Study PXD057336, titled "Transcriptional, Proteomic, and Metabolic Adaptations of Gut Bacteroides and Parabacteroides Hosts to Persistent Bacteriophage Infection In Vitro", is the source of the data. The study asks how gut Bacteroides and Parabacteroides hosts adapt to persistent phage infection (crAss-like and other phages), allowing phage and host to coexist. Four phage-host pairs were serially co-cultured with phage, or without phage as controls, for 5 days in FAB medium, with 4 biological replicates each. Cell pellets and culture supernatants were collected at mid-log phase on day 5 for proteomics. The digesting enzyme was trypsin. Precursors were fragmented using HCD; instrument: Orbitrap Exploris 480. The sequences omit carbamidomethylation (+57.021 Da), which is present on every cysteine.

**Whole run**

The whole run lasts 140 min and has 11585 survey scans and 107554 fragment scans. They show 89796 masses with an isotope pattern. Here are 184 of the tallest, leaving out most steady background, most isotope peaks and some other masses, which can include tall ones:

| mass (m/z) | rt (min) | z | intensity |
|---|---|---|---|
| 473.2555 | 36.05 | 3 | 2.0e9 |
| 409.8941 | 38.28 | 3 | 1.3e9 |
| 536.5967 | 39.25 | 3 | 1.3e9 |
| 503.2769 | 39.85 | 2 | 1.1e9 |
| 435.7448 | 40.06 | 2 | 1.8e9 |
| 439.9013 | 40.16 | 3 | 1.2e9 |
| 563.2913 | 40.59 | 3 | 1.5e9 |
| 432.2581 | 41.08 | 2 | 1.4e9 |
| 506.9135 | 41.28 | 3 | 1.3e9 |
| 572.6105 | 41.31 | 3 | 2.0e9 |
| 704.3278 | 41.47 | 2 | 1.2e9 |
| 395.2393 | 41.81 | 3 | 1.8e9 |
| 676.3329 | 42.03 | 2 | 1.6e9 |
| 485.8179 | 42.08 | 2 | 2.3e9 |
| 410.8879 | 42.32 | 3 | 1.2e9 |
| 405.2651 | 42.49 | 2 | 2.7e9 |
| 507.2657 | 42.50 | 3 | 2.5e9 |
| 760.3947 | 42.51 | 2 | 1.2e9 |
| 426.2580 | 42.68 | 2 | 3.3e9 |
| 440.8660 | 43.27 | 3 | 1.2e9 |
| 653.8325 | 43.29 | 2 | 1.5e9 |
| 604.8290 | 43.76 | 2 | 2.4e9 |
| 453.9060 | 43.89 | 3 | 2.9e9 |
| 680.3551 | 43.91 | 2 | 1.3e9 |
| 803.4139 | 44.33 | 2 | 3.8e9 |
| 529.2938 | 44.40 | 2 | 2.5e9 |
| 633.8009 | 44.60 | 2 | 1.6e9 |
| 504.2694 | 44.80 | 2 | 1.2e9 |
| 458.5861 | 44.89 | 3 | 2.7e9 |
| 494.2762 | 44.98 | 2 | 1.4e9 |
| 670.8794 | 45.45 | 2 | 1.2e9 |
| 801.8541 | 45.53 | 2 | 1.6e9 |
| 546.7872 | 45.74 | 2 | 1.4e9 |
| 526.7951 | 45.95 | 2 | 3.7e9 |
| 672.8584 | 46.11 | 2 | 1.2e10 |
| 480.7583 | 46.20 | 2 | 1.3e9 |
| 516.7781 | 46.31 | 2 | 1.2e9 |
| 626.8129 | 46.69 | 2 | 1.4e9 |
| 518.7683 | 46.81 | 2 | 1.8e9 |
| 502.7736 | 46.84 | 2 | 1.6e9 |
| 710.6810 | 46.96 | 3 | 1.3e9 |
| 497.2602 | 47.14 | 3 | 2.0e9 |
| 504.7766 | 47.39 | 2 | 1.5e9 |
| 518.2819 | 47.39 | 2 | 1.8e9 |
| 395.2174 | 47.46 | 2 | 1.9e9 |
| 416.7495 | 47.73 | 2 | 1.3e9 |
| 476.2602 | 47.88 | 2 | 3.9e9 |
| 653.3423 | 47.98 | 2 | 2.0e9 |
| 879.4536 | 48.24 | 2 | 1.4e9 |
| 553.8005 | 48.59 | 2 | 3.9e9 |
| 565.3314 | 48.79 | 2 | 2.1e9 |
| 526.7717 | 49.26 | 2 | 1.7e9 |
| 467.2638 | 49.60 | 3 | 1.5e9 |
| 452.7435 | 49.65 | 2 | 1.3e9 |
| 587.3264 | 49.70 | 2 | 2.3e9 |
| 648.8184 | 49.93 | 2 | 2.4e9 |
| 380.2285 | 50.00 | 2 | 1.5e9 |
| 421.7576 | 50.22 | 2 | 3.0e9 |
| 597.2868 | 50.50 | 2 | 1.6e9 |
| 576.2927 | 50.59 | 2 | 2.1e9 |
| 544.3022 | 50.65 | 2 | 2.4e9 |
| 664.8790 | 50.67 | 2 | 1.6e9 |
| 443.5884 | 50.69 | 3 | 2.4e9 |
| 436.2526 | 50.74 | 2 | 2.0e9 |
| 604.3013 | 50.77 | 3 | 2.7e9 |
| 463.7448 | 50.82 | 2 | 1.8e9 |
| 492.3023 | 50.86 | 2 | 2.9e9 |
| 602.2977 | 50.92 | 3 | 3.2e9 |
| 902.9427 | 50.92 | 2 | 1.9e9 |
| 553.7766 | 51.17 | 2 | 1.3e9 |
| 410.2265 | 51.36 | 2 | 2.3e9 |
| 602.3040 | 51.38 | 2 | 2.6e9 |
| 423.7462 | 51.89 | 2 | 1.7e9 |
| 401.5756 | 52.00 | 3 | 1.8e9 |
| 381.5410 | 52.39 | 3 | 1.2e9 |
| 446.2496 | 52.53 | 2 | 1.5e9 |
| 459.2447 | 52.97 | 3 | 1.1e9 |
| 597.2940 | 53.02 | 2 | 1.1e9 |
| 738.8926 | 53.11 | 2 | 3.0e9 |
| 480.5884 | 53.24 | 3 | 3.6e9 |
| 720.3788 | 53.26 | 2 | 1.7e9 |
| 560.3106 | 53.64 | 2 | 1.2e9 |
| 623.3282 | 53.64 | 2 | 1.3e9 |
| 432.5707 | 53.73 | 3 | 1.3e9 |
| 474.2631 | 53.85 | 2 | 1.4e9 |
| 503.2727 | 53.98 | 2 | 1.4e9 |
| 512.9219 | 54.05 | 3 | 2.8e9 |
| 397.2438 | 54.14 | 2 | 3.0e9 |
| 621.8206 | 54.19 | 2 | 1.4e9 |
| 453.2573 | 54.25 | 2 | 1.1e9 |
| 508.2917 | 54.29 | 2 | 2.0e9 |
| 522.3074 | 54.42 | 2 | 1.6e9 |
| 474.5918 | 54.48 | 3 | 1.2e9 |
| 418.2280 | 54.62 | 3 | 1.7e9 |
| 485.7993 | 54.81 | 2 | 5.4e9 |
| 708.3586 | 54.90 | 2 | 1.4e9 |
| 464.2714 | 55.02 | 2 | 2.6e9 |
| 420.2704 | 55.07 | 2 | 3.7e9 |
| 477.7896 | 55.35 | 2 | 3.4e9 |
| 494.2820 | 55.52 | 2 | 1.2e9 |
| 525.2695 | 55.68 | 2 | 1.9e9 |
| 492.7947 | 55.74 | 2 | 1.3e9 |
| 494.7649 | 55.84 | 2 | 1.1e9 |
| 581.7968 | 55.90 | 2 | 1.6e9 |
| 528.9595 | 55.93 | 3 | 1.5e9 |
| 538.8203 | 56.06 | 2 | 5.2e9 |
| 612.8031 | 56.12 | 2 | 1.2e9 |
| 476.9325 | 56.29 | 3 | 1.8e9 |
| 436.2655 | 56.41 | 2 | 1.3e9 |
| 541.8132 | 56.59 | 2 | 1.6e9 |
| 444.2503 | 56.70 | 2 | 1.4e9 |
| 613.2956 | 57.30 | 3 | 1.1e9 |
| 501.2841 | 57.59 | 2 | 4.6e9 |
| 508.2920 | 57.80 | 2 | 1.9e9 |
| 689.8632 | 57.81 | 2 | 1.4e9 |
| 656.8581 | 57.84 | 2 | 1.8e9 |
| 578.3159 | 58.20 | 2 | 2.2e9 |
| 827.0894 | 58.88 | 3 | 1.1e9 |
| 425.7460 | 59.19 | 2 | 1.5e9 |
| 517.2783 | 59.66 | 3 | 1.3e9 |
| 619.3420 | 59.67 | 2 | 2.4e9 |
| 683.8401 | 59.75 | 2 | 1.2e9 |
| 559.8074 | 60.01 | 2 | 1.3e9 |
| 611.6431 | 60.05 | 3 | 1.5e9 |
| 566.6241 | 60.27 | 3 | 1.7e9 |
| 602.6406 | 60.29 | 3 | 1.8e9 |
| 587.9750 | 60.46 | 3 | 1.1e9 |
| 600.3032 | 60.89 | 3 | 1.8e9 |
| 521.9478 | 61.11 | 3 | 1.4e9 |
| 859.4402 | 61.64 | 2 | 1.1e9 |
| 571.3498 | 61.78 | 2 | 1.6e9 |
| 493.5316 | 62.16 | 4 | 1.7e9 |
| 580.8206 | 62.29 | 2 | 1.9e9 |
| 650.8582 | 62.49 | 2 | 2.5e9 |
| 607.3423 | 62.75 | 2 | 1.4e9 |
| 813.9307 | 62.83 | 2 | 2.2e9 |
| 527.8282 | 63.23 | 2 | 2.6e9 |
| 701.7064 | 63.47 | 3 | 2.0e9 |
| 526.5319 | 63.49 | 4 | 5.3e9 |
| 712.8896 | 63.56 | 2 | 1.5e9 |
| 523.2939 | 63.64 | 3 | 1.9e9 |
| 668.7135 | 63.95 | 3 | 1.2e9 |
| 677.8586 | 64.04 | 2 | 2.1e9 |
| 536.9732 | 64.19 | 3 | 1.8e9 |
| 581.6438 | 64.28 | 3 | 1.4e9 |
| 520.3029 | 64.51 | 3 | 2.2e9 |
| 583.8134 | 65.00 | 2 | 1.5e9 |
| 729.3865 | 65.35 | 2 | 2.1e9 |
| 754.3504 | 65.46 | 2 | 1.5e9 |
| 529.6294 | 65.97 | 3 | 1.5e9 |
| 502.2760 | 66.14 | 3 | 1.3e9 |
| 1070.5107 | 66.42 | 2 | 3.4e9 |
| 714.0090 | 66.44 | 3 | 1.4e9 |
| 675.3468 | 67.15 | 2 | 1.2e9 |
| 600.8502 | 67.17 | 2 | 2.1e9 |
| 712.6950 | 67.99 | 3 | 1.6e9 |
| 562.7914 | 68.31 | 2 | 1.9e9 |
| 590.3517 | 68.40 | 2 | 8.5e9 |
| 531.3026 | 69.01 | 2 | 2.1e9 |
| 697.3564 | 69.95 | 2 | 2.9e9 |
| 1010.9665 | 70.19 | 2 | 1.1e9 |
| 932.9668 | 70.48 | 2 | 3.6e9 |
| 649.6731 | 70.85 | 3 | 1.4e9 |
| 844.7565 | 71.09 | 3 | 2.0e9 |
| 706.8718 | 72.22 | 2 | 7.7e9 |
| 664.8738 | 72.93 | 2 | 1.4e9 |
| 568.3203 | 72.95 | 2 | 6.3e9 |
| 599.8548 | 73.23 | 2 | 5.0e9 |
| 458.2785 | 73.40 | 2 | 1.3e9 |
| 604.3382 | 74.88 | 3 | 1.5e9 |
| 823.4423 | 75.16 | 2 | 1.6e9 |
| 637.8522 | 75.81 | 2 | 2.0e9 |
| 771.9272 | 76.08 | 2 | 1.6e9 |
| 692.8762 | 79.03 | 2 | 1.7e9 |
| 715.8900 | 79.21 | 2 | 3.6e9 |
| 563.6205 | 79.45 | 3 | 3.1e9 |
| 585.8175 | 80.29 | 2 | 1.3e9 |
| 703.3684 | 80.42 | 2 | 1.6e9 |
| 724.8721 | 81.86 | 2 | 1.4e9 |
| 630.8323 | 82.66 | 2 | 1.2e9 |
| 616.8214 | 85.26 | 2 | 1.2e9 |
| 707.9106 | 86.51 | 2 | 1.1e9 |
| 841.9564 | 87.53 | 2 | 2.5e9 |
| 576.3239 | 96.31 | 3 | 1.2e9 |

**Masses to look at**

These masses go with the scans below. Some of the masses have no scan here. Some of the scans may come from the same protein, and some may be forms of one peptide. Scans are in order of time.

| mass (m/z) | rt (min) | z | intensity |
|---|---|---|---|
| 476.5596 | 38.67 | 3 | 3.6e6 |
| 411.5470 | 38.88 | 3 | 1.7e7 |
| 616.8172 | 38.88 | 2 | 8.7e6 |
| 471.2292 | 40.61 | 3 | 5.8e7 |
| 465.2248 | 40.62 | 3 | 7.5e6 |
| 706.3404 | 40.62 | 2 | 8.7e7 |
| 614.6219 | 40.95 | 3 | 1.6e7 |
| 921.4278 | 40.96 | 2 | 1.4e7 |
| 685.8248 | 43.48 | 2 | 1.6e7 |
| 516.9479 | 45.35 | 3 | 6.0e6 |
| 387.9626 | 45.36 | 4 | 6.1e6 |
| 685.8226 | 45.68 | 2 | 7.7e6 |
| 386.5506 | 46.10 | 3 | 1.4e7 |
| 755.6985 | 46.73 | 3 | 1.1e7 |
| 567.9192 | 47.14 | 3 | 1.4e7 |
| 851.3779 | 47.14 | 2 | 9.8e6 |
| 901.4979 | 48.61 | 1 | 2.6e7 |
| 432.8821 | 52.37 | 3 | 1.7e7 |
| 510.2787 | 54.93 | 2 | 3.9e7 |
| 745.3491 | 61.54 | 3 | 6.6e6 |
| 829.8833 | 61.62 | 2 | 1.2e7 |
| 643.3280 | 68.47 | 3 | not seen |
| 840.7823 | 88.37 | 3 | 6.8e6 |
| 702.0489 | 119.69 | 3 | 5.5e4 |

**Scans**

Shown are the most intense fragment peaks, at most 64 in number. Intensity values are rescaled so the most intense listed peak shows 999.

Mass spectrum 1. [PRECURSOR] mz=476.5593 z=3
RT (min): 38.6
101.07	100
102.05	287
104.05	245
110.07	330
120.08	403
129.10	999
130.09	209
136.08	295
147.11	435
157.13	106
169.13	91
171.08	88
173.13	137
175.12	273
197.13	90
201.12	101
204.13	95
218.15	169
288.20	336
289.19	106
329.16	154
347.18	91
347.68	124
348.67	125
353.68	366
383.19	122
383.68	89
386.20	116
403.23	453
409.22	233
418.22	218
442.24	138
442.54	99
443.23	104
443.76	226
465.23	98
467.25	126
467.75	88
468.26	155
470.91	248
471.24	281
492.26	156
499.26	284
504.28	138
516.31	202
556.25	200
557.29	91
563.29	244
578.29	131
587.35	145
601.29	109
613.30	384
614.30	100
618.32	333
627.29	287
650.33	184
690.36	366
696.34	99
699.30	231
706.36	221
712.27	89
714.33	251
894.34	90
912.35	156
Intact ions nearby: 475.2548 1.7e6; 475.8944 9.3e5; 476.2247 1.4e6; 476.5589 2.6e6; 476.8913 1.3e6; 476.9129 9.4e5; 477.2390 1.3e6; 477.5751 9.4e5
Annotated peaks: imm M at 104.05; imm Y at 136.08; y1 at 175.12; b3 at 329.16; b7-H2O^2+ at 348.67; int IGNT at 386.20; y3 at 409.22; b4 at 442.24; y4-CH4SO at 492.26; b5 at 499.26; y5-CH4SO at 563.29; b6 at 613.30; y5 at 627.29; y6-CH4SO at 650.33; b7-H2O at 696.34; y6 at 714.33
Sequence: RGDIGNTSAM[Oxidation]YAR
Reliability: very strong
Probably mixed in: STTHNTGINTDLR [z=3] - y2 at 288.20; y3 at 403.23; y4 at 504.28; y5 at 618.32; b7 at 699.30

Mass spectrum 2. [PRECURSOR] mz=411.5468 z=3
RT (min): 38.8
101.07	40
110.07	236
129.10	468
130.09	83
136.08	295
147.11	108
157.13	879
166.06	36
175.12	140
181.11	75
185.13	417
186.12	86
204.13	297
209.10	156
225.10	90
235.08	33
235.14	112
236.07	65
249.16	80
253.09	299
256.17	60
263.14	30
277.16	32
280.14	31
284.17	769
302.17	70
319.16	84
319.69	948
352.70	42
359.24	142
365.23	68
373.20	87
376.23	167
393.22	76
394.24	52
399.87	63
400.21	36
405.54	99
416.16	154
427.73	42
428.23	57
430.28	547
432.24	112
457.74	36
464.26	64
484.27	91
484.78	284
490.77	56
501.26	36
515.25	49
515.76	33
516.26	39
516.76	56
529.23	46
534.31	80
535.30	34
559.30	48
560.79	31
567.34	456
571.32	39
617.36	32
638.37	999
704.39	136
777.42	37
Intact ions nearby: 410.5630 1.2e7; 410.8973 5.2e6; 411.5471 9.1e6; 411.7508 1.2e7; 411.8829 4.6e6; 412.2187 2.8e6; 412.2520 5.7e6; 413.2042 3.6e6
Annotated peaks: imm H at 110.07; y1-H2O at 129.10; y1-NH3 at 130.09; imm Y at 136.08; y1 at 147.11; y2-H2O at 186.12; y2 at 204.13; a2 at 225.10; b2-H2O at 235.08; b2 at 253.09; y3 at 319.16; y7^2+ at 352.70; y10^3+ at 373.20; parent-H2O^3+ at 405.54; b3 at 416.16; y4 at 432.24; b8^2+ at 457.74; y9^2+ at 490.77; b9^2+ at 515.25; y10^2+ at 559.30; y6 at 617.36; y7 at 704.39
Sequence: DHYLSGKLDGK
Reliability: very strong

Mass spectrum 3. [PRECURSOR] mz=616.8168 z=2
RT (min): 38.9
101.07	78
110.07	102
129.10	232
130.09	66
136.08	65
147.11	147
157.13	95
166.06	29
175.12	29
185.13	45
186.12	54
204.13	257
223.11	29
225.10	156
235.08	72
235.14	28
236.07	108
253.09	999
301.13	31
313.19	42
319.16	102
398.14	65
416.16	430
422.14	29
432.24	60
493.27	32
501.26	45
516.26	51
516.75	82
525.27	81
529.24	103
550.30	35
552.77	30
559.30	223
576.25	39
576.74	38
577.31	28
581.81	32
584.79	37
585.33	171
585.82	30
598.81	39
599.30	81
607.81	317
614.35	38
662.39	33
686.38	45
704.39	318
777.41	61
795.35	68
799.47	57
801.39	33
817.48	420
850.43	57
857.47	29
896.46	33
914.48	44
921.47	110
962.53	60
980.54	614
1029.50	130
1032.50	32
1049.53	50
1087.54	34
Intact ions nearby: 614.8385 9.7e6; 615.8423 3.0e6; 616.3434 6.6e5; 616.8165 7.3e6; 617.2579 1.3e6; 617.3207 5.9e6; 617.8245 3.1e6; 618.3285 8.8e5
Same neutral mass as scan 2, at another charge and at about the same time. Recurring here: scan 2's b2, b3, y1, y2, y3, y4, y7 and y10^2+.
Annotated peaks: imm H at 110.07; y1-H2O at 129.10; y1-NH3 at 130.09; imm Y at 136.08; y1 at 147.11; y2-H2O at 186.12; y2 at 204.13; a2 at 225.10; b2-H2O at 235.08; b2 at 253.09; int HY at 301.13; y3 at 319.16; b3-H2O at 398.14; b3 at 416.16; y4 at 432.24; b4 at 529.24; y10-H2O^2+ at 550.30; y10^2+ at 559.30; parent-H2O^2+ at 607.81; y7-H2O at 686.38; y7 at 704.39; y8-H2O at 799.47; b7 at 801.39; y8 at 817.48; b8-H2O at 896.46; b8 at 914.48; y9-H2O at 962.53; y9 at 980.54; b9 at 1029.50
Sequence: DHYLSGKLDGK
Reliability: very strong
Probably mixed in: ALQAAM[Oxidation]DKIEK [z=2] - b2 at 185.13; b3 at 313.19; y7 at 850.43; y8 at 921.47; y9 at 1049.53; b10 at 1087.54

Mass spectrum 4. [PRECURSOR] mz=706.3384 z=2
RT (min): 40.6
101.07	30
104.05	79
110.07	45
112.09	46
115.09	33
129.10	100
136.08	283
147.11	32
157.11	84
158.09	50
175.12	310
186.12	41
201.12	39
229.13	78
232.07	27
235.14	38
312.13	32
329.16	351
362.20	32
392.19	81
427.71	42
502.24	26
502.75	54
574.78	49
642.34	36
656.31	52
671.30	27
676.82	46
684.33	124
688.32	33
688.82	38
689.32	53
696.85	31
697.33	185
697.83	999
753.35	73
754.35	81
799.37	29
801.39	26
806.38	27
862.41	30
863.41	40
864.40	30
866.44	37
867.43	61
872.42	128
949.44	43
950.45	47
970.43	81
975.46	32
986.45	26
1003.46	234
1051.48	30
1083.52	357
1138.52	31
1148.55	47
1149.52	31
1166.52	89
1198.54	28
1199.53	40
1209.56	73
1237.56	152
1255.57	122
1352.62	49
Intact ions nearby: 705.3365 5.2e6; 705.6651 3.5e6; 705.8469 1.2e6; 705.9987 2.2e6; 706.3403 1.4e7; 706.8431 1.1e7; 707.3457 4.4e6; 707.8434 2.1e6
Annotated peaks: imm M at 104.05; imm R-NH3 at 112.09; imm Y at 136.08; y1-H2O at 157.11; y1-NH3 at 158.09; y1 at 175.12; y2-NH3 at 229.13; b3-NH3 at 312.13; b3 at 329.16; y3-NH3 at 392.19; b9-H2O^2+ at 427.71; b10^2+ at 502.24; parent-H2O^2+ at 697.33; parent-NH3^2+ at 697.83; y7 at 799.37; b9 at 872.42; y9 at 970.43; a10 at 975.46; b10 at 1003.46; y10 at 1083.52; b11 at 1166.52; y11 at 1198.54; a12 at 1209.56; b12 at 1237.56; y12 at 1255.57
Sequence: RGDIGNTSAMYAR
Reliability: very strong

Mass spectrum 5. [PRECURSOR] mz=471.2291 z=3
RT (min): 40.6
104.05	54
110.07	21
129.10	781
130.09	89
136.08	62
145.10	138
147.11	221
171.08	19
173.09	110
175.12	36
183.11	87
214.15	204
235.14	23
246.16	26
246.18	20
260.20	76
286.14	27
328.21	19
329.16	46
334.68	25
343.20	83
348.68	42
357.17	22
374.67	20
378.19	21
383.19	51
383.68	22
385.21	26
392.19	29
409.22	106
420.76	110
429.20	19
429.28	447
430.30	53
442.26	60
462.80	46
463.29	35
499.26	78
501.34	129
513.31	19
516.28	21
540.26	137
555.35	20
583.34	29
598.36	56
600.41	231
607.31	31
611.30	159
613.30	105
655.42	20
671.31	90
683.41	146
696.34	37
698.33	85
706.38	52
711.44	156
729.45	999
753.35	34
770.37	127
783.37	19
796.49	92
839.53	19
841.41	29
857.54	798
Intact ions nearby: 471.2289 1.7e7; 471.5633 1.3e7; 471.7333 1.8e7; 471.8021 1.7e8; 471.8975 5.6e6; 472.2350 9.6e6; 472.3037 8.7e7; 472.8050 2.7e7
Relative to scan 1, the neutral mass is about 15.99 Da lighter. Recurring here: that scan's b3, b5, b6, y1 and y3. Shifted by that mass: that scan's y5 to 611.30, y6 to 698.33.
Annotated peaks: imm M at 104.05; imm Y at 136.08; y1 at 175.12; y2 at 246.16; b3 at 329.16; b7-H2O^2+ at 348.68; y3-NH3 at 392.19; y3 at 409.22; b5 at 499.26; y4 at 540.26; y5 at 611.30; b6 at 613.30; b7-H2O at 696.34; y6 at 698.33; b8-H2O at 783.37
Sequence: RGDIGNTSAMYAR
Reliability: strong

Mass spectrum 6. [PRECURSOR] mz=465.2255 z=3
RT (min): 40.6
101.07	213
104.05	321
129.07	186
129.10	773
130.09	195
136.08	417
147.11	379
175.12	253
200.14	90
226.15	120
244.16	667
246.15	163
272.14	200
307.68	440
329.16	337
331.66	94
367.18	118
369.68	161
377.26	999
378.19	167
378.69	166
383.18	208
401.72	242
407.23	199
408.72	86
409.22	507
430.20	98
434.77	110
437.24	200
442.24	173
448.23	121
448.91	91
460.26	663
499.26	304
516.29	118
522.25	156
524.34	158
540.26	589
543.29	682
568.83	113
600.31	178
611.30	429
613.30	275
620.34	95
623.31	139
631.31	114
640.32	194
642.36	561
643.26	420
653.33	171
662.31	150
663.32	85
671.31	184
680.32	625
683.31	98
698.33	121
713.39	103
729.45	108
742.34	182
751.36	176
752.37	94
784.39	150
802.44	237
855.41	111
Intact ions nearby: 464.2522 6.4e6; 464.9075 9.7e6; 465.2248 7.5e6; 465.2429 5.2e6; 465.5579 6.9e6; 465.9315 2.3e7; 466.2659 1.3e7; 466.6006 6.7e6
Against scan 5, the neutral mass is about 18.01 Da lighter. Shared peaks include scan 5's b3, b5, b6, y1, y2, y3, y4 and y5. Moved by the same mass: scan 5's y6 to 680.32.
Annotated peaks: imm M at 104.05; imm Y at 136.08; y1 at 175.12; y2 at 246.15; b3 at 329.16; y6-H2O^2+ at 331.66; b8-H2O^2+ at 383.18; y3 at 409.22; b4 at 442.24; b5 at 499.26; y4-H2O at 522.25; y4 at 540.26; y5 at 611.30; b6 at 613.30; y6-H2O at 662.31; y6 at 680.32
Sequence: RGDIGNTS[Dehydrated]AMYAR
Reliability: weak
Lower-ranked matches: RGDIGNT[Dehydrated]SAMYAR - very weak

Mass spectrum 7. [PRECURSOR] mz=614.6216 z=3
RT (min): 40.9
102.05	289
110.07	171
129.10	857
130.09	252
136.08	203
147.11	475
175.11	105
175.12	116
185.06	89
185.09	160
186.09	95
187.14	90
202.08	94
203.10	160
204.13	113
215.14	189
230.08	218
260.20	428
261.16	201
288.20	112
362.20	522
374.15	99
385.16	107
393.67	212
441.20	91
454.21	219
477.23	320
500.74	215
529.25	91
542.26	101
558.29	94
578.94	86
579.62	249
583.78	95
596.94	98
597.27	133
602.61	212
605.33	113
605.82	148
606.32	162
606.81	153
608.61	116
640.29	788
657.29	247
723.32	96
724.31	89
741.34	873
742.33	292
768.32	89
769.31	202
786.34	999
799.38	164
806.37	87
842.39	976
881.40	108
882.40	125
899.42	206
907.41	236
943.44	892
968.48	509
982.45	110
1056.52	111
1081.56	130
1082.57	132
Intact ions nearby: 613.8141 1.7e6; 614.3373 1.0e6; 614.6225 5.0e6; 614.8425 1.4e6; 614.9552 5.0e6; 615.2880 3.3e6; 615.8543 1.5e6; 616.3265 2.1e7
Annotated peaks: imm E at 102.05; y1-H2O at 129.10; y1-NH3 at 130.09; imm Y at 136.08; y1 at 147.11; int TT-CO at 175.11; int TT-H2O at 185.09; int GQ at 186.09; int LT-CO at 187.14; a2 at 202.08; int TT at 203.10; y2 at 204.13; int LT at 215.14; b2 at 230.08; y3 at 261.16; y4 at 362.20; b7-NH3^2+ at 385.16; b7^2+ at 393.67; b8-H2O^2+ at 441.20; y5 at 477.23; b9^2+ at 500.74; b10-H2O^2+ at 542.26; parent-H2O^3+ at 608.61; y6 at 640.29; b6 at 657.29; y7-H2O at 723.32; y7-NH3 at 724.31; y7 at 741.34; b7-NH3 at 769.31; b7 at 786.34; y8 at 842.39; b8-H2O at 881.40; b8-NH3 at 882.40; b8 at 899.42; y9 at 943.44; b9-H2O at 982.45; y10 at 1056.52
Sequence: DNNKGQELTTTYDTGGK
Reliability: very strong

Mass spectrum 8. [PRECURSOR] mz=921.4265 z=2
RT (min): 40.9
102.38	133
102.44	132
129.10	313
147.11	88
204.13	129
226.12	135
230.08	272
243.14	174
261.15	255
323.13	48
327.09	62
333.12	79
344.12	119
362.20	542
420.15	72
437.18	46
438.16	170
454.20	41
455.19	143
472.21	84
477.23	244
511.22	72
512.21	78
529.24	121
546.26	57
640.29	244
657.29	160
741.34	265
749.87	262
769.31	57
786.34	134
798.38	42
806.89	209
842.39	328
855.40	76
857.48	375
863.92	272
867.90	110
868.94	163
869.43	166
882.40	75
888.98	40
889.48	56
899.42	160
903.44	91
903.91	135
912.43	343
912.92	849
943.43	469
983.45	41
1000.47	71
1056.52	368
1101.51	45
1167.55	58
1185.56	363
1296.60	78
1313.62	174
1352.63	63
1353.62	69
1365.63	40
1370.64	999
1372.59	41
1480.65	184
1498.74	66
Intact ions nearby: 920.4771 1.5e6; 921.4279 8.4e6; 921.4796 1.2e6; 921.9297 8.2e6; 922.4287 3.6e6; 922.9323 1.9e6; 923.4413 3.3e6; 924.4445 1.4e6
The same neutral mass as scan 7, in a different charge state and at about the same time. Shared peaks include scan 7's y3, y4, y5, y6, y7, y8, y9 and y10.
Annotated peaks: y1-H2O at 129.10; y1 at 147.11; y2 at 204.13; b2 at 230.08; y3-H2O at 243.14; y3 at 261.15; b3-NH3 at 327.09; b3 at 344.12; y4 at 362.20; b4-H2O at 454.20; b4-NH3 at 455.19; b4 at 472.21; y5 at 477.23; b5-H2O at 511.22; b5-NH3 at 512.21; b5 at 529.24; y6 at 640.29; b6 at 657.29; y7 at 741.34; y14^2+ at 749.87; b7-NH3 at 769.31; b7 at 786.34; y15-NH3^2+ at 798.38; y15^2+ at 806.89; y8 at 842.39; y16-NH3^2+ at 855.40; y16^2+ at 863.92; b8-NH3 at 882.40; b8 at 899.42; parent-H2O^2+ at 912.43; parent-NH3^2+ at 912.92; y9 at 943.43; b9 at 1000.47; y10 at 1056.52; b10 at 1101.51; y11-H2O at 1167.55; y11 at 1185.56; y12-NH3 at 1296.60; y12 at 1313.62; y13-H2O at 1352.63; y13-NH3 at 1353.62; b12 at 1365.63; y13 at 1370.64; b13 at 1480.65; y14 at 1498.74
Sequence: DNNKGQELTTTYDTGGK
Reliability: very strong

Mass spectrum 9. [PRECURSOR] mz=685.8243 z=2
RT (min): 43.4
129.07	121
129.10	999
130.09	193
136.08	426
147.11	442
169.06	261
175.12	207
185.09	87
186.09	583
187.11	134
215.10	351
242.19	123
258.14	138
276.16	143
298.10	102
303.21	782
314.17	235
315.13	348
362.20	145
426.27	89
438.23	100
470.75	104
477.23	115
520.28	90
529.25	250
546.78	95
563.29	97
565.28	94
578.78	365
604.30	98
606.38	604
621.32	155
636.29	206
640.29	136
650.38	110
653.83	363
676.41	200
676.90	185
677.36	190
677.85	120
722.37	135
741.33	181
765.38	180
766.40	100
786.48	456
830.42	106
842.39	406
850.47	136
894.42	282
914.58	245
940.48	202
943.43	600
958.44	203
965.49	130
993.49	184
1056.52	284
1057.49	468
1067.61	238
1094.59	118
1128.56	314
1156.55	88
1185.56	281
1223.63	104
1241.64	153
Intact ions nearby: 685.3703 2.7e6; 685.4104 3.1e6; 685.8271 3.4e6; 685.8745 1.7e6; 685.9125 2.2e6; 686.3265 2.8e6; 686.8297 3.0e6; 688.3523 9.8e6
Relative to scan 8, the neutral mass is about 471.20 Da lighter. Recurring here: scan 8's y4, y5, y6, y7, y8, y9, y10 and y11. Shifted by that mass: scan 8's b6 to 186.09 (b2 here), b7 to 315.13 (b3 here), b12 to 894.42 (b8 here).
Annotated peaks: y1-H2O at 129.10; y1-NH3 at 130.09; imm Y at 136.08; y1 at 147.11; b2-NH3 at 169.06; b2 at 186.09; y2-NH3 at 187.11; b3-NH3 at 298.10; b3 at 315.13; y4 at 362.20; y5 at 477.23; y6 at 640.29; y7 at 741.33; y8 at 842.39; b8 at 894.42; y9 at 943.43; y10 at 1056.52; y11 at 1185.56
Sequence: GQELTTTYDTGGK
Reliability: very strong
Probably mixed in: KLYDKGEFIEK [z=2] - b2 at 242.19; y2 at 276.16; y6 at 722.37; y7 at 850.47; y8 at 965.49; b9 at 1094.59; y9 at 1128.56; b10 at 1223.63; y10 at 1241.64

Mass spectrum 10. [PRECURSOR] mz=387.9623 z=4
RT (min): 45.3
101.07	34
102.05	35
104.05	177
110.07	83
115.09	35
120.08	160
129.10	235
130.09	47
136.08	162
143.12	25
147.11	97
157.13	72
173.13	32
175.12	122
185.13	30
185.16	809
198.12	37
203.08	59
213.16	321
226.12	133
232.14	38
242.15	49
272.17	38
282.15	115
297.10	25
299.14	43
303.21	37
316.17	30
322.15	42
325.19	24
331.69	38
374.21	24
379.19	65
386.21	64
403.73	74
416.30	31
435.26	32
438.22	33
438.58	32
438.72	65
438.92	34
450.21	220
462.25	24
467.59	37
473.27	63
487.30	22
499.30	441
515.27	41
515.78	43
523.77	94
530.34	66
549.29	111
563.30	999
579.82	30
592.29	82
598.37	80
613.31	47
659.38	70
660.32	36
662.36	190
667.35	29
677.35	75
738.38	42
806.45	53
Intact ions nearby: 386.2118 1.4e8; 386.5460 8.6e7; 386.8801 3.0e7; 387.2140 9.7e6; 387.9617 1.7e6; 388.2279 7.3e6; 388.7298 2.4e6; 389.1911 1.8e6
Annotated peaks: imm Q at 101.07; imm E at 102.05; imm M at 104.05; imm F at 120.08; y1 at 175.12; y2 at 303.21; y6^2+ at 403.73; y3 at 416.30; y10^3+ at 435.26; y11^3+ at 473.27; y4 at 530.34; y9-NH3^2+ at 579.82; y5 at 659.38; y6 at 806.45
Sequence: MNKQQLFENIKR
Reliability: strong

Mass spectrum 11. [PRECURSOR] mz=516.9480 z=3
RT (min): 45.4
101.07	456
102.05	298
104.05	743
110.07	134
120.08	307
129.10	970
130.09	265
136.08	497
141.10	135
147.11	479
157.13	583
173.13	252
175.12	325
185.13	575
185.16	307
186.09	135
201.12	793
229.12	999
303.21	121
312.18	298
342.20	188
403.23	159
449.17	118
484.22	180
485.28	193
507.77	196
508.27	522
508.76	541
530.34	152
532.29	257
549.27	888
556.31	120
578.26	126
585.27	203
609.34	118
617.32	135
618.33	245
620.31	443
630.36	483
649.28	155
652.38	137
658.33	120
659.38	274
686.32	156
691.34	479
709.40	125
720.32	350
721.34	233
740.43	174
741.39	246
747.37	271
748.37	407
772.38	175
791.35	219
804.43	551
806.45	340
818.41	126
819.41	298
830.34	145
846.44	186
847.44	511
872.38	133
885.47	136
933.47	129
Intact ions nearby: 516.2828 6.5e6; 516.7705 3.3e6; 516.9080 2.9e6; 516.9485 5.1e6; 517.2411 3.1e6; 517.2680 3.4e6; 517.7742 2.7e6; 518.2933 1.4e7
The same neutral mass as scan 10, in a different charge state and at about the same time. The peaks in common include scan 10's y1, y4, y5 and y6.
Annotated peaks: imm Q at 101.07; imm E at 102.05; imm M at 104.05; imm F at 120.08; y1 at 175.12; y4 at 530.34; y10^2+ at 652.38; y5 at 659.38; y11^2+ at 709.40; y6 at 806.45
Sequence: MNKQQLFENIKR
Reliability: strong
Probably mixed in: VELAAPGM[Oxidation]TK [z=2] - y1 at 147.11; b2 at 229.12; b3 at 342.20; y5 at 549.27; y6 at 620.31; y7 at 691.34; y8 at 804.43; y9 at 933.47

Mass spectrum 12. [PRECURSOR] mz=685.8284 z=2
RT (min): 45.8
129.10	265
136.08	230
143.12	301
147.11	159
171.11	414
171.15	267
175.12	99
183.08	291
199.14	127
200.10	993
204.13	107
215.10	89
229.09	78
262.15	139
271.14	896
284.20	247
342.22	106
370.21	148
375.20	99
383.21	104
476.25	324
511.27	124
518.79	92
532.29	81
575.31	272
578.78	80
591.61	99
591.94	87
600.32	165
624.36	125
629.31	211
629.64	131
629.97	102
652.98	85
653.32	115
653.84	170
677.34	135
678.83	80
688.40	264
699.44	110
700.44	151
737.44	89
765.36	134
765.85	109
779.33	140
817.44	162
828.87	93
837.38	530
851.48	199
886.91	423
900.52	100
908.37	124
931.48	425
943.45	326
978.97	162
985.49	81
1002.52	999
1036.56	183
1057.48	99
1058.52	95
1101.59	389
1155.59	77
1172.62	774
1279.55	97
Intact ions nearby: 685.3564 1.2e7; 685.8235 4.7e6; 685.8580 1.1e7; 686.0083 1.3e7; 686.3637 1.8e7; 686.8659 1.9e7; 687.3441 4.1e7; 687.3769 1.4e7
Against scan 8, this peptide measures about 471.20 Da lighter. The peaks in common include scan 8's y1, y2 and y9.
Annotated peaks: y1-H2O at 129.10; imm Y at 136.08; y1 at 147.11; y2 at 204.13; y9 at 943.45
Sequence: GQELTTTYDTGGK
Reliability: weak

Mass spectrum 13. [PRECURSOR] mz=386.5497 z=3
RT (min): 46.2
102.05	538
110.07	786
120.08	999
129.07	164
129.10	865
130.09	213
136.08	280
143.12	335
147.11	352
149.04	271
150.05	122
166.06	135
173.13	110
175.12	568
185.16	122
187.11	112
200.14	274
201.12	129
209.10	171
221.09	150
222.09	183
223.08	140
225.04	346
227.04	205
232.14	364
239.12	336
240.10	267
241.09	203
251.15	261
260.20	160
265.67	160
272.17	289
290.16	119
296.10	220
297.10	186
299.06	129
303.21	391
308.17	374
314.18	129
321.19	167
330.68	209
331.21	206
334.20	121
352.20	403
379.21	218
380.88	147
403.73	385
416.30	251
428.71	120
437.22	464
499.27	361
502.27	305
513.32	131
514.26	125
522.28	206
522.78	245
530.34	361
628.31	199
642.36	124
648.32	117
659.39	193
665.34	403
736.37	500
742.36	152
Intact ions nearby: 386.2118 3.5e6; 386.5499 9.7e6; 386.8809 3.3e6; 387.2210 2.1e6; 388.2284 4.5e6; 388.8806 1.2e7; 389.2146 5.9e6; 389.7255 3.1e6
Annotated peaks: no ion series assigned
Sequence: unassigned

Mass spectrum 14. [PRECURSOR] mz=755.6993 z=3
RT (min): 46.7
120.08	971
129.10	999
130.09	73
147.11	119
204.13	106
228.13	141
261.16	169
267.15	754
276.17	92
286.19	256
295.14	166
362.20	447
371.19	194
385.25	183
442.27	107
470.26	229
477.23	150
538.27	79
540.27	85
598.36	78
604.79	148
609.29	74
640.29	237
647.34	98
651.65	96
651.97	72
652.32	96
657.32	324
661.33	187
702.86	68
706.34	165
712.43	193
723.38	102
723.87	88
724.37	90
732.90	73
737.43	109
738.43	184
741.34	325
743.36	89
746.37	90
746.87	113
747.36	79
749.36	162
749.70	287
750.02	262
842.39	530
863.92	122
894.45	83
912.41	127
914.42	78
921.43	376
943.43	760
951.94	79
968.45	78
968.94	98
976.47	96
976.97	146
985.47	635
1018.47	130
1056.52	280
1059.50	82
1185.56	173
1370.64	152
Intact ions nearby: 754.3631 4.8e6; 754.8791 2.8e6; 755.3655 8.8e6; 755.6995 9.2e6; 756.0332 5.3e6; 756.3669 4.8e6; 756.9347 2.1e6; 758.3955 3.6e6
Annotated peaks: imm F at 120.08; y1-H2O at 129.10; y1-NH3 at 130.09; y1 at 147.11; y2 at 204.13; y3 at 261.16; a2 at 267.15; int FK at 276.17; b2 at 295.14; y4 at 362.20; int QEL at 371.19; y5 at 477.23; b4 at 538.27; b9^2+ at 540.27; b10^2+ at 604.79; y6 at 640.29; y12^2+ at 657.32; b11^2+ at 661.33; y19^3+ at 706.34; y7 at 741.34; parent-H2O^3+ at 749.36; parent-H2O^3+ isotope at 749.70; y8 at 842.39; y16^2+ at 863.92; b7 at 894.45; y17^2+ at 921.43; y9 at 943.43; b16^2+ at 951.94; y18-H2O^2+ at 976.47; y18-NH3^2+ at 976.97; y18^2+ at 985.47; y10 at 1056.52; y11 at 1185.56; y13 at 1370.64
Sequence: FFKDNNKGQELTTTYDTGGK with an M+1 precursor
Reliability: very strong

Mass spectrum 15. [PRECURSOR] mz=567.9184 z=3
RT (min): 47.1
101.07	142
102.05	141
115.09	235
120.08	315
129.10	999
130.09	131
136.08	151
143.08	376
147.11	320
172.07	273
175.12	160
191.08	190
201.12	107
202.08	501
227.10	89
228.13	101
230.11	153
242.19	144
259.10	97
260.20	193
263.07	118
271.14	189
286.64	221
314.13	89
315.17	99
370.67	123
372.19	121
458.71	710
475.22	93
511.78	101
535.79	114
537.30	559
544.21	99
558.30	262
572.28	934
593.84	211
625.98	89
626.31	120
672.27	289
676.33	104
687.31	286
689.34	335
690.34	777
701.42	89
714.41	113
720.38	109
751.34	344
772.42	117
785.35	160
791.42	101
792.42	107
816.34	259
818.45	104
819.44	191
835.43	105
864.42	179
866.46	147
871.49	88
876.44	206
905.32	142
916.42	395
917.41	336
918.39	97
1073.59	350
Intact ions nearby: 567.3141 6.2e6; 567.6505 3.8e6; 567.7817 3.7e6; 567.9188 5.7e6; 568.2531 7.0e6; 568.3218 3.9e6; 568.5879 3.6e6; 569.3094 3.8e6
Annotated peaks: imm Q at 101.07; imm E at 102.05; imm F at 120.08; y1 at 175.12; y5^2+ at 286.64; y4 at 475.22; b5 at 544.21; y5 at 572.28; b6 at 672.27; y6 at 687.31; b7 at 785.35; y7 at 816.34; y8 at 917.41
Sequence: GSHDFQLTEDPNGER
Reliability: very strong

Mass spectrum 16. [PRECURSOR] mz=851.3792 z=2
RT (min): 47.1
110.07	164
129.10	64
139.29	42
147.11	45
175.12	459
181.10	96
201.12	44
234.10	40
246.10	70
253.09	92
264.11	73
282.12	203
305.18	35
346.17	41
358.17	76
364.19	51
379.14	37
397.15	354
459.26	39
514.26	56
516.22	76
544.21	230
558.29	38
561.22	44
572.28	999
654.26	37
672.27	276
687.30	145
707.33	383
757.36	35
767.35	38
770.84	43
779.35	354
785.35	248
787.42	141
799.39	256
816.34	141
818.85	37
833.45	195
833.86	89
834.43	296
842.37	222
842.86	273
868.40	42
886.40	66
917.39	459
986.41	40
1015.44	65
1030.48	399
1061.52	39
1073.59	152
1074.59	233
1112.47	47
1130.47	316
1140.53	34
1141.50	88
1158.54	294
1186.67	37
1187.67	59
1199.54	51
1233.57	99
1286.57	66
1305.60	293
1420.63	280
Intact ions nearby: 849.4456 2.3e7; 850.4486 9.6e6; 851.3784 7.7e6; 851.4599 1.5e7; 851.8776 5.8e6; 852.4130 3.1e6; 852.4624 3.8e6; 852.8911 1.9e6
The same neutral mass as scan 15, in a different charge state and at about the same time. The peaks in common include that scan's b5, b6, b7, y1, y5, y6, y7 and y8.
Annotated peaks: imm H at 110.07; y1 at 175.12; int HD at 253.09; b3-H2O at 264.11; b3 at 282.12; b4-H2O at 379.14; b4 at 397.15; a5 at 516.22; b5 at 544.21; y5 at 572.28; b6-H2O at 654.26; b6 at 672.27; y6 at 687.30; a7 at 757.36; b7-H2O at 767.35; y13-NH3^2+ at 770.84; y13^2+ at 779.35; b7 at 785.35; y7 at 816.34; parent-H2O^2+ at 842.37; parent-NH3^2+ at 842.86; b8-H2O at 868.40; b8 at 886.40; y8 at 917.39; b9 at 1015.44; y9 at 1030.48; b10-H2O at 1112.47; b10 at 1130.47; y10-H2O at 1140.53; y10-NH3 at 1141.50; y10 at 1158.54; y11 at 1305.60; y12 at 1420.63
Sequence: GSHDFQLTEDPNGER
Reliability: very strong

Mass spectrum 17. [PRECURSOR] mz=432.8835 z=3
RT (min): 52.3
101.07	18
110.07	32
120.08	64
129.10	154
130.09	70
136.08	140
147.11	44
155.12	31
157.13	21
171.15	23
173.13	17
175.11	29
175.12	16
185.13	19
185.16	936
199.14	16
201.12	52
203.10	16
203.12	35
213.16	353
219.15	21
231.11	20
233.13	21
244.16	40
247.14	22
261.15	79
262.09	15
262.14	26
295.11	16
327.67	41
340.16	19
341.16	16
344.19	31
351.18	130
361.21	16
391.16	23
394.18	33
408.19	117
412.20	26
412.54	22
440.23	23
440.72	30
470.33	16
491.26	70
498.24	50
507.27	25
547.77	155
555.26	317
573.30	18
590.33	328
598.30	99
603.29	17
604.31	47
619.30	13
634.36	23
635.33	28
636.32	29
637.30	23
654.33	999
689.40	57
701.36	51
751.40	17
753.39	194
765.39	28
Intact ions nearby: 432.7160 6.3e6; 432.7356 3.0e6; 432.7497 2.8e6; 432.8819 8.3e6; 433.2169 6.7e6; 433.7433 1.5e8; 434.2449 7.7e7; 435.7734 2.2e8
Annotated peaks: imm F at 120.08; a2 at 175.11; y1 at 175.12; b2 at 203.10; y6^2+ at 440.72; y7^2+ at 498.24; y8^2+ at 547.77; b5 at 573.30; y9^2+ at 598.30
Sequence: TTVDREFSWR
Reliability: strong
Probably mixed in: YPGWVKD [z=2] - y2 at 262.14; y3 at 361.21; b5 at 603.29; y5 at 604.31; y6 at 701.36

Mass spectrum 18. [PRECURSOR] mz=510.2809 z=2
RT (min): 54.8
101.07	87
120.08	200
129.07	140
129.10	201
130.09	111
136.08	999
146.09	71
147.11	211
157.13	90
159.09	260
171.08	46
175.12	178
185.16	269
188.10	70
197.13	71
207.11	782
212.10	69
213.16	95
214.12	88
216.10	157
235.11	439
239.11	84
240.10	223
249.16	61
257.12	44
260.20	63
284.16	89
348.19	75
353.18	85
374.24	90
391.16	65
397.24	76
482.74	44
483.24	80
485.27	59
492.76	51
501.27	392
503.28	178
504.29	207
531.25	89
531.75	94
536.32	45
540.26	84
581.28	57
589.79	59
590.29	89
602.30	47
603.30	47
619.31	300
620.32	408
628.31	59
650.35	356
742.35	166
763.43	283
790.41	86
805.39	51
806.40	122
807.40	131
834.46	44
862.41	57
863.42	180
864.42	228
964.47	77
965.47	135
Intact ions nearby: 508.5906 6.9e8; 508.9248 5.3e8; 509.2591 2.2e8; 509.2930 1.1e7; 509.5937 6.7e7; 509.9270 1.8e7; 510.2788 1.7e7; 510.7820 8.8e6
Annotated peaks: a1 at 101.07; imm F at 120.08; y1-H2O at 129.10; y1-NH3 at 130.09; y1 at 147.11; b2-H2O at 239.11; b2-NH3 at 240.10; b2 at 257.12; y2 at 260.20; b3-NH3 at 353.18; y3 at 374.24; int FEN at 391.16; y4-H2O at 485.27; parent-H2O^2+ at 501.27; y4 at 503.28; b5-H2O at 628.31; y5 at 650.35; b6-H2O at 742.35; y6 at 763.43
Sequence: QQLFENIK
Reliability: very strong

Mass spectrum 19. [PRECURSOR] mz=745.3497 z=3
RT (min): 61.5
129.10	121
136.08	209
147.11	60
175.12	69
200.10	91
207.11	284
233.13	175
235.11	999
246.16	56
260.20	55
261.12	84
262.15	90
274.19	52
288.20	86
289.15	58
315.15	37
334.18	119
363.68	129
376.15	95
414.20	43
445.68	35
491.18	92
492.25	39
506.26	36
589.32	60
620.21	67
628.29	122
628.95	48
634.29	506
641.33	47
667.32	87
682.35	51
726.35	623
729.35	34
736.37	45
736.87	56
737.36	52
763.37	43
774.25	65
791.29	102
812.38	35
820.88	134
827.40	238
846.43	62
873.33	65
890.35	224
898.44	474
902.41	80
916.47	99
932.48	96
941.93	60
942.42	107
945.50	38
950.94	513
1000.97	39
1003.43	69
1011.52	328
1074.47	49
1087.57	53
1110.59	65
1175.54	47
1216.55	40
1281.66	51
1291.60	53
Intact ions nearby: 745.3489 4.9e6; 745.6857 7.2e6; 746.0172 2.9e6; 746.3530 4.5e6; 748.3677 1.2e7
Annotated peaks: imm Y at 136.08; y1 at 175.12; a2 at 207.11; int PY-CO at 233.13; b2 at 235.11; int PY at 261.12; y2 at 262.15; y5^2+ at 315.15; b3 at 334.18; y6^2+ at 363.68; int PYD at 376.15; y7^2+ at 414.20; int PYDD at 491.18; y9^2+ at 506.26; int PYDDE at 620.21; y17^3+ at 634.29; y12^2+ at 641.33; y18^3+ at 667.32; y6 at 726.35; y14^2+ at 763.37; y15^2+ at 820.88; y7 at 827.40; y8 at 898.44; y16^2+ at 902.41; y17-H2O^2+ at 941.93; y17-NH3^2+ at 942.42; y17^2+ at 950.94; y9 at 1011.52; y10 at 1110.59; y12 at 1281.66
Sequence: YAVPYDDEGNVIATPHTESR
Reliability: very strong

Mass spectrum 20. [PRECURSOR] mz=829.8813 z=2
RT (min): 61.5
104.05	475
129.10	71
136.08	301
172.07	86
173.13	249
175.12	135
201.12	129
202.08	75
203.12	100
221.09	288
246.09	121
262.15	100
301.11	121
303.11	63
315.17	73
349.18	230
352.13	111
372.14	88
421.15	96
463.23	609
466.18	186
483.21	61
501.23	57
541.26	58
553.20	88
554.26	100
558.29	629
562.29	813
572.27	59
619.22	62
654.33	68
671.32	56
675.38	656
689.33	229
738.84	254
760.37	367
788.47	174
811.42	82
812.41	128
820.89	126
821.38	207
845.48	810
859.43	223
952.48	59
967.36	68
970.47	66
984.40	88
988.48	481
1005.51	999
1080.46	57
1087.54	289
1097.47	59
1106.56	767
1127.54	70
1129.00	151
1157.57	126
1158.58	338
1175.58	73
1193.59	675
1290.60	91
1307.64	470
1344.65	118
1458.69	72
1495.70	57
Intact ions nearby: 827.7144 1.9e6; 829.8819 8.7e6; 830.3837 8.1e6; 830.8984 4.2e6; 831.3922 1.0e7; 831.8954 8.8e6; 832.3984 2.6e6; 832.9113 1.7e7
Annotated peaks: imm M at 104.05; imm Y at 136.08; y1 at 175.12; int NS at 202.08; b2 at 221.09; int MN at 246.09; y2 at 262.15; int GMN at 303.11; y3 at 349.18; b3 at 352.13; y4 at 463.23; b4 at 466.18; b5 at 553.20; y5 at 562.29; y12^2+ at 654.33; y6 at 675.38; y7 at 788.47; parent-NH3^2+ at 821.38; y8 at 845.48; b9-NH3 at 967.36; b9 at 984.40; y9 at 1005.51; b10 at 1097.47; y10 at 1106.56; y11-H2O at 1175.58; y11 at 1193.59; y12-NH3 at 1290.60; y12 at 1307.64; y14 at 1495.70
Sequence: YGMNSTCGLIVNSSR
Reliability: very strong

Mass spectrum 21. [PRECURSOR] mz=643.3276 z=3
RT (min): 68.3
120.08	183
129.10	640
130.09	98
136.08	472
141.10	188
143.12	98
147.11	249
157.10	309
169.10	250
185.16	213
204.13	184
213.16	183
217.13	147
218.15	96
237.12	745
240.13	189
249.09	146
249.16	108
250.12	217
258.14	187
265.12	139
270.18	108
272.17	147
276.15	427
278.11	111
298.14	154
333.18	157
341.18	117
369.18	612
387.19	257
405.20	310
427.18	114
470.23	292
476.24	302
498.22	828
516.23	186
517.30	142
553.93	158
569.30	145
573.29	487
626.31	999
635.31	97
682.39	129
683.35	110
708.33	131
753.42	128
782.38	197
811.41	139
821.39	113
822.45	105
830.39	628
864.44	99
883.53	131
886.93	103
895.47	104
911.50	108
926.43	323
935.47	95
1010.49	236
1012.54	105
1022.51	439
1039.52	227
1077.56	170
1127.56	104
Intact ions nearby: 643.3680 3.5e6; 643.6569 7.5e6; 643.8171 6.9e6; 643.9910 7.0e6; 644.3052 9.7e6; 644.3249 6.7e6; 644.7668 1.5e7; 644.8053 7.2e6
Annotated peaks: imm F at 120.08; y1-H2O at 129.10; y1-NH3 at 130.09; imm Y at 136.08; y1 at 147.11; y2 at 218.15; a2 at 249.16; y3 at 333.18; y4-NH3 at 387.19; y5 at 517.30; b6 at 811.41
Sequence: YIKENYPDQFIIADAK
Reliability: strong
Probably mixed in: GVLPFCQDTGTAIVHGEK [z=3] - b2 at 157.10; b3 at 270.18; y2 at 276.15; y5 at 569.30; y6 at 682.39; y7 at 753.42; y9 at 911.50; y10 at 1012.54

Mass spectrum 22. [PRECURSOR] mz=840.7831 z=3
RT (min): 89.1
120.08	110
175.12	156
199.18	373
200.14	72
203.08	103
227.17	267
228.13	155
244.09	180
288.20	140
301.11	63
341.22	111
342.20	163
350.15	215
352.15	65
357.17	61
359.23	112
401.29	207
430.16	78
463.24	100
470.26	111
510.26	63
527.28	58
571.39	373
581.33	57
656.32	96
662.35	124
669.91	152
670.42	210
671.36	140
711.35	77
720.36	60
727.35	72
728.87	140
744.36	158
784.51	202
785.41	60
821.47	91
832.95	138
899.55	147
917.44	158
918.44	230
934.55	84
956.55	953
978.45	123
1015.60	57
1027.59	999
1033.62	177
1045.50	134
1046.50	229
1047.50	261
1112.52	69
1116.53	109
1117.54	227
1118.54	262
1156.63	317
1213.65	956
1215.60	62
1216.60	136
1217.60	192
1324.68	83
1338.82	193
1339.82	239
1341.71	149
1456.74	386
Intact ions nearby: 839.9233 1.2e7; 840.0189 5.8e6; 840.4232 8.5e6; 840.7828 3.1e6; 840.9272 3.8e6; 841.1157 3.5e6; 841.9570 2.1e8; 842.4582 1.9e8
Annotated peaks: imm F at 120.08; y15^2+ at 744.36; b7 at 821.47; b8 at 934.55; y9 at 978.45; b9 at 1033.62
Sequence: IVPNHFLLVPGVGAQGGSLEEVCK
Reliability: weak
Probably mixed in: AMFIVAGAPANMDELK [z=2] - b2 at 203.08; b3 at 350.15; b4 at 463.24; y8 at 917.44; y10 at 1045.50; y11 at 1116.53; y12 at 1215.60

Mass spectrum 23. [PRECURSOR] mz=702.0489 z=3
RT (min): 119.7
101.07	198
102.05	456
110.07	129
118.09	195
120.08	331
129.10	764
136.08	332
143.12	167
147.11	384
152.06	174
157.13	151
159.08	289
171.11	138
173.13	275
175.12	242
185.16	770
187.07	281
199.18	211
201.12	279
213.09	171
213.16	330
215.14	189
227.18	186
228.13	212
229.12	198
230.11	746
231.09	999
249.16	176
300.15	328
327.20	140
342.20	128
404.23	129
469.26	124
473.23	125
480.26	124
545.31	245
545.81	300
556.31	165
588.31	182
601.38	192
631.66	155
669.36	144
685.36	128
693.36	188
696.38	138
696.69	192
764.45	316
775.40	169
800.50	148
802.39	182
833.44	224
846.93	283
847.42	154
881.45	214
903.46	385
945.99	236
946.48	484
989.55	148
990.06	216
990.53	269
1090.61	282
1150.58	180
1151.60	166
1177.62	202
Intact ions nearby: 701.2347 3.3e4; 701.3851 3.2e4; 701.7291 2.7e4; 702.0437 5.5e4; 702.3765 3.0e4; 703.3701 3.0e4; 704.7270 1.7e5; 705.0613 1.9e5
Annotated peaks: no ion series assigned
Sequence: none found

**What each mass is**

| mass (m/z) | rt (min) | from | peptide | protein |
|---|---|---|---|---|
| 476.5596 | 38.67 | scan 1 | RGDIGNTSAM[Oxidation]YAR | pyrF |
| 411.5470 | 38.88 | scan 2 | DHYLSGKLDGK | Lipoprotein (A0A414L1P4) |
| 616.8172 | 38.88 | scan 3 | DHYLSGKLDGK | Lipoprotein (A0A414L1P4) |
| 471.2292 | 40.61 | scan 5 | RGDIGNTSAMYAR | pyrF |
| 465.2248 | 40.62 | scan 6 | RGDIGNTS[Dehydrated]AMYAR (site uncertain) | pyrF |
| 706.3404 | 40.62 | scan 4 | RGDIGNTSAMYAR | pyrF |
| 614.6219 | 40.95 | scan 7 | DNNKGQELTTTYDTGGK | Lipoprotein (A0A414L1P4) |
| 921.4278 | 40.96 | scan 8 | DNNKGQELTTTYDTGGK | Lipoprotein (A0A414L1P4) |
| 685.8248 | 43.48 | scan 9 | GQELTTTYDTGGK | Lipoprotein (A0A414L1P4) |
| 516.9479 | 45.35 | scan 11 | MNKQQLFENIKR | pyrF |
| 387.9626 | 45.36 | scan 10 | MNKQQLFENIKR | pyrF |
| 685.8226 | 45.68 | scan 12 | GQELTTTYDTGGK (uncertain) | Lipoprotein (A0A414L1P4), if the peptide is right |
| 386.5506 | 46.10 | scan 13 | unassigned | - |
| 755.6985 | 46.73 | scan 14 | FFKDNNKGQELTTTYDTGGK with an M+1 precursor | Lipoprotein (A0A414L1P4) |
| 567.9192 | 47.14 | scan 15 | GSHDFQLTEDPNGER | pyrF |
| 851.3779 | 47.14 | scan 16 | GSHDFQLTEDPNGER | pyrF |
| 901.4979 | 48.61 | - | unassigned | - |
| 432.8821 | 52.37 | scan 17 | TTVDREFSWR | Lipoprotein (A0A414L1P4) |
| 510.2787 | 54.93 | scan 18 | QQLFENIK | pyrF |
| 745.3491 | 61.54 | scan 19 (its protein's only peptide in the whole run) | YAVPYDDEGNVIATPHTESR | TonB dependent receptor (A0A6N2WJZ0) (rests on one peptide) |
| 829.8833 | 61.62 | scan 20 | YGMNSTCGLIVNSSR | pyrF |
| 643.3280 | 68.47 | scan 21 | YIKENYPDQFIIADAK | pyrF |
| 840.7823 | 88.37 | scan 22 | IVPNHFLLVPGVGAQGGSLEEVCK (uncertain) | pyrF, if the peptide is right |
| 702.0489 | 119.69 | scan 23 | unassigned | - |

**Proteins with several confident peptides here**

- Scans 1, 4, 5, 6, 10, 11, 15, 16, 18, 20 and 21: 6 peptides of Orotidine 5'-phosphate decarboxylase (pyrF, A0A415N271, Bacteroides intestinalis). These scans cover residues 1-12, 81-109, 152-166 and 226-240 of its 276 residues. Scan 22 may belong here too.
- Scans 2, 3, 7, 8, 9, 14 and 17: 5 peptides of Lipoprotein (DW712_20775, A0A414L1P4, Bacteroides intestinalis). These scans cover residues 60-89 and 117-127 of its 139 residues. Scan 12 may belong here too.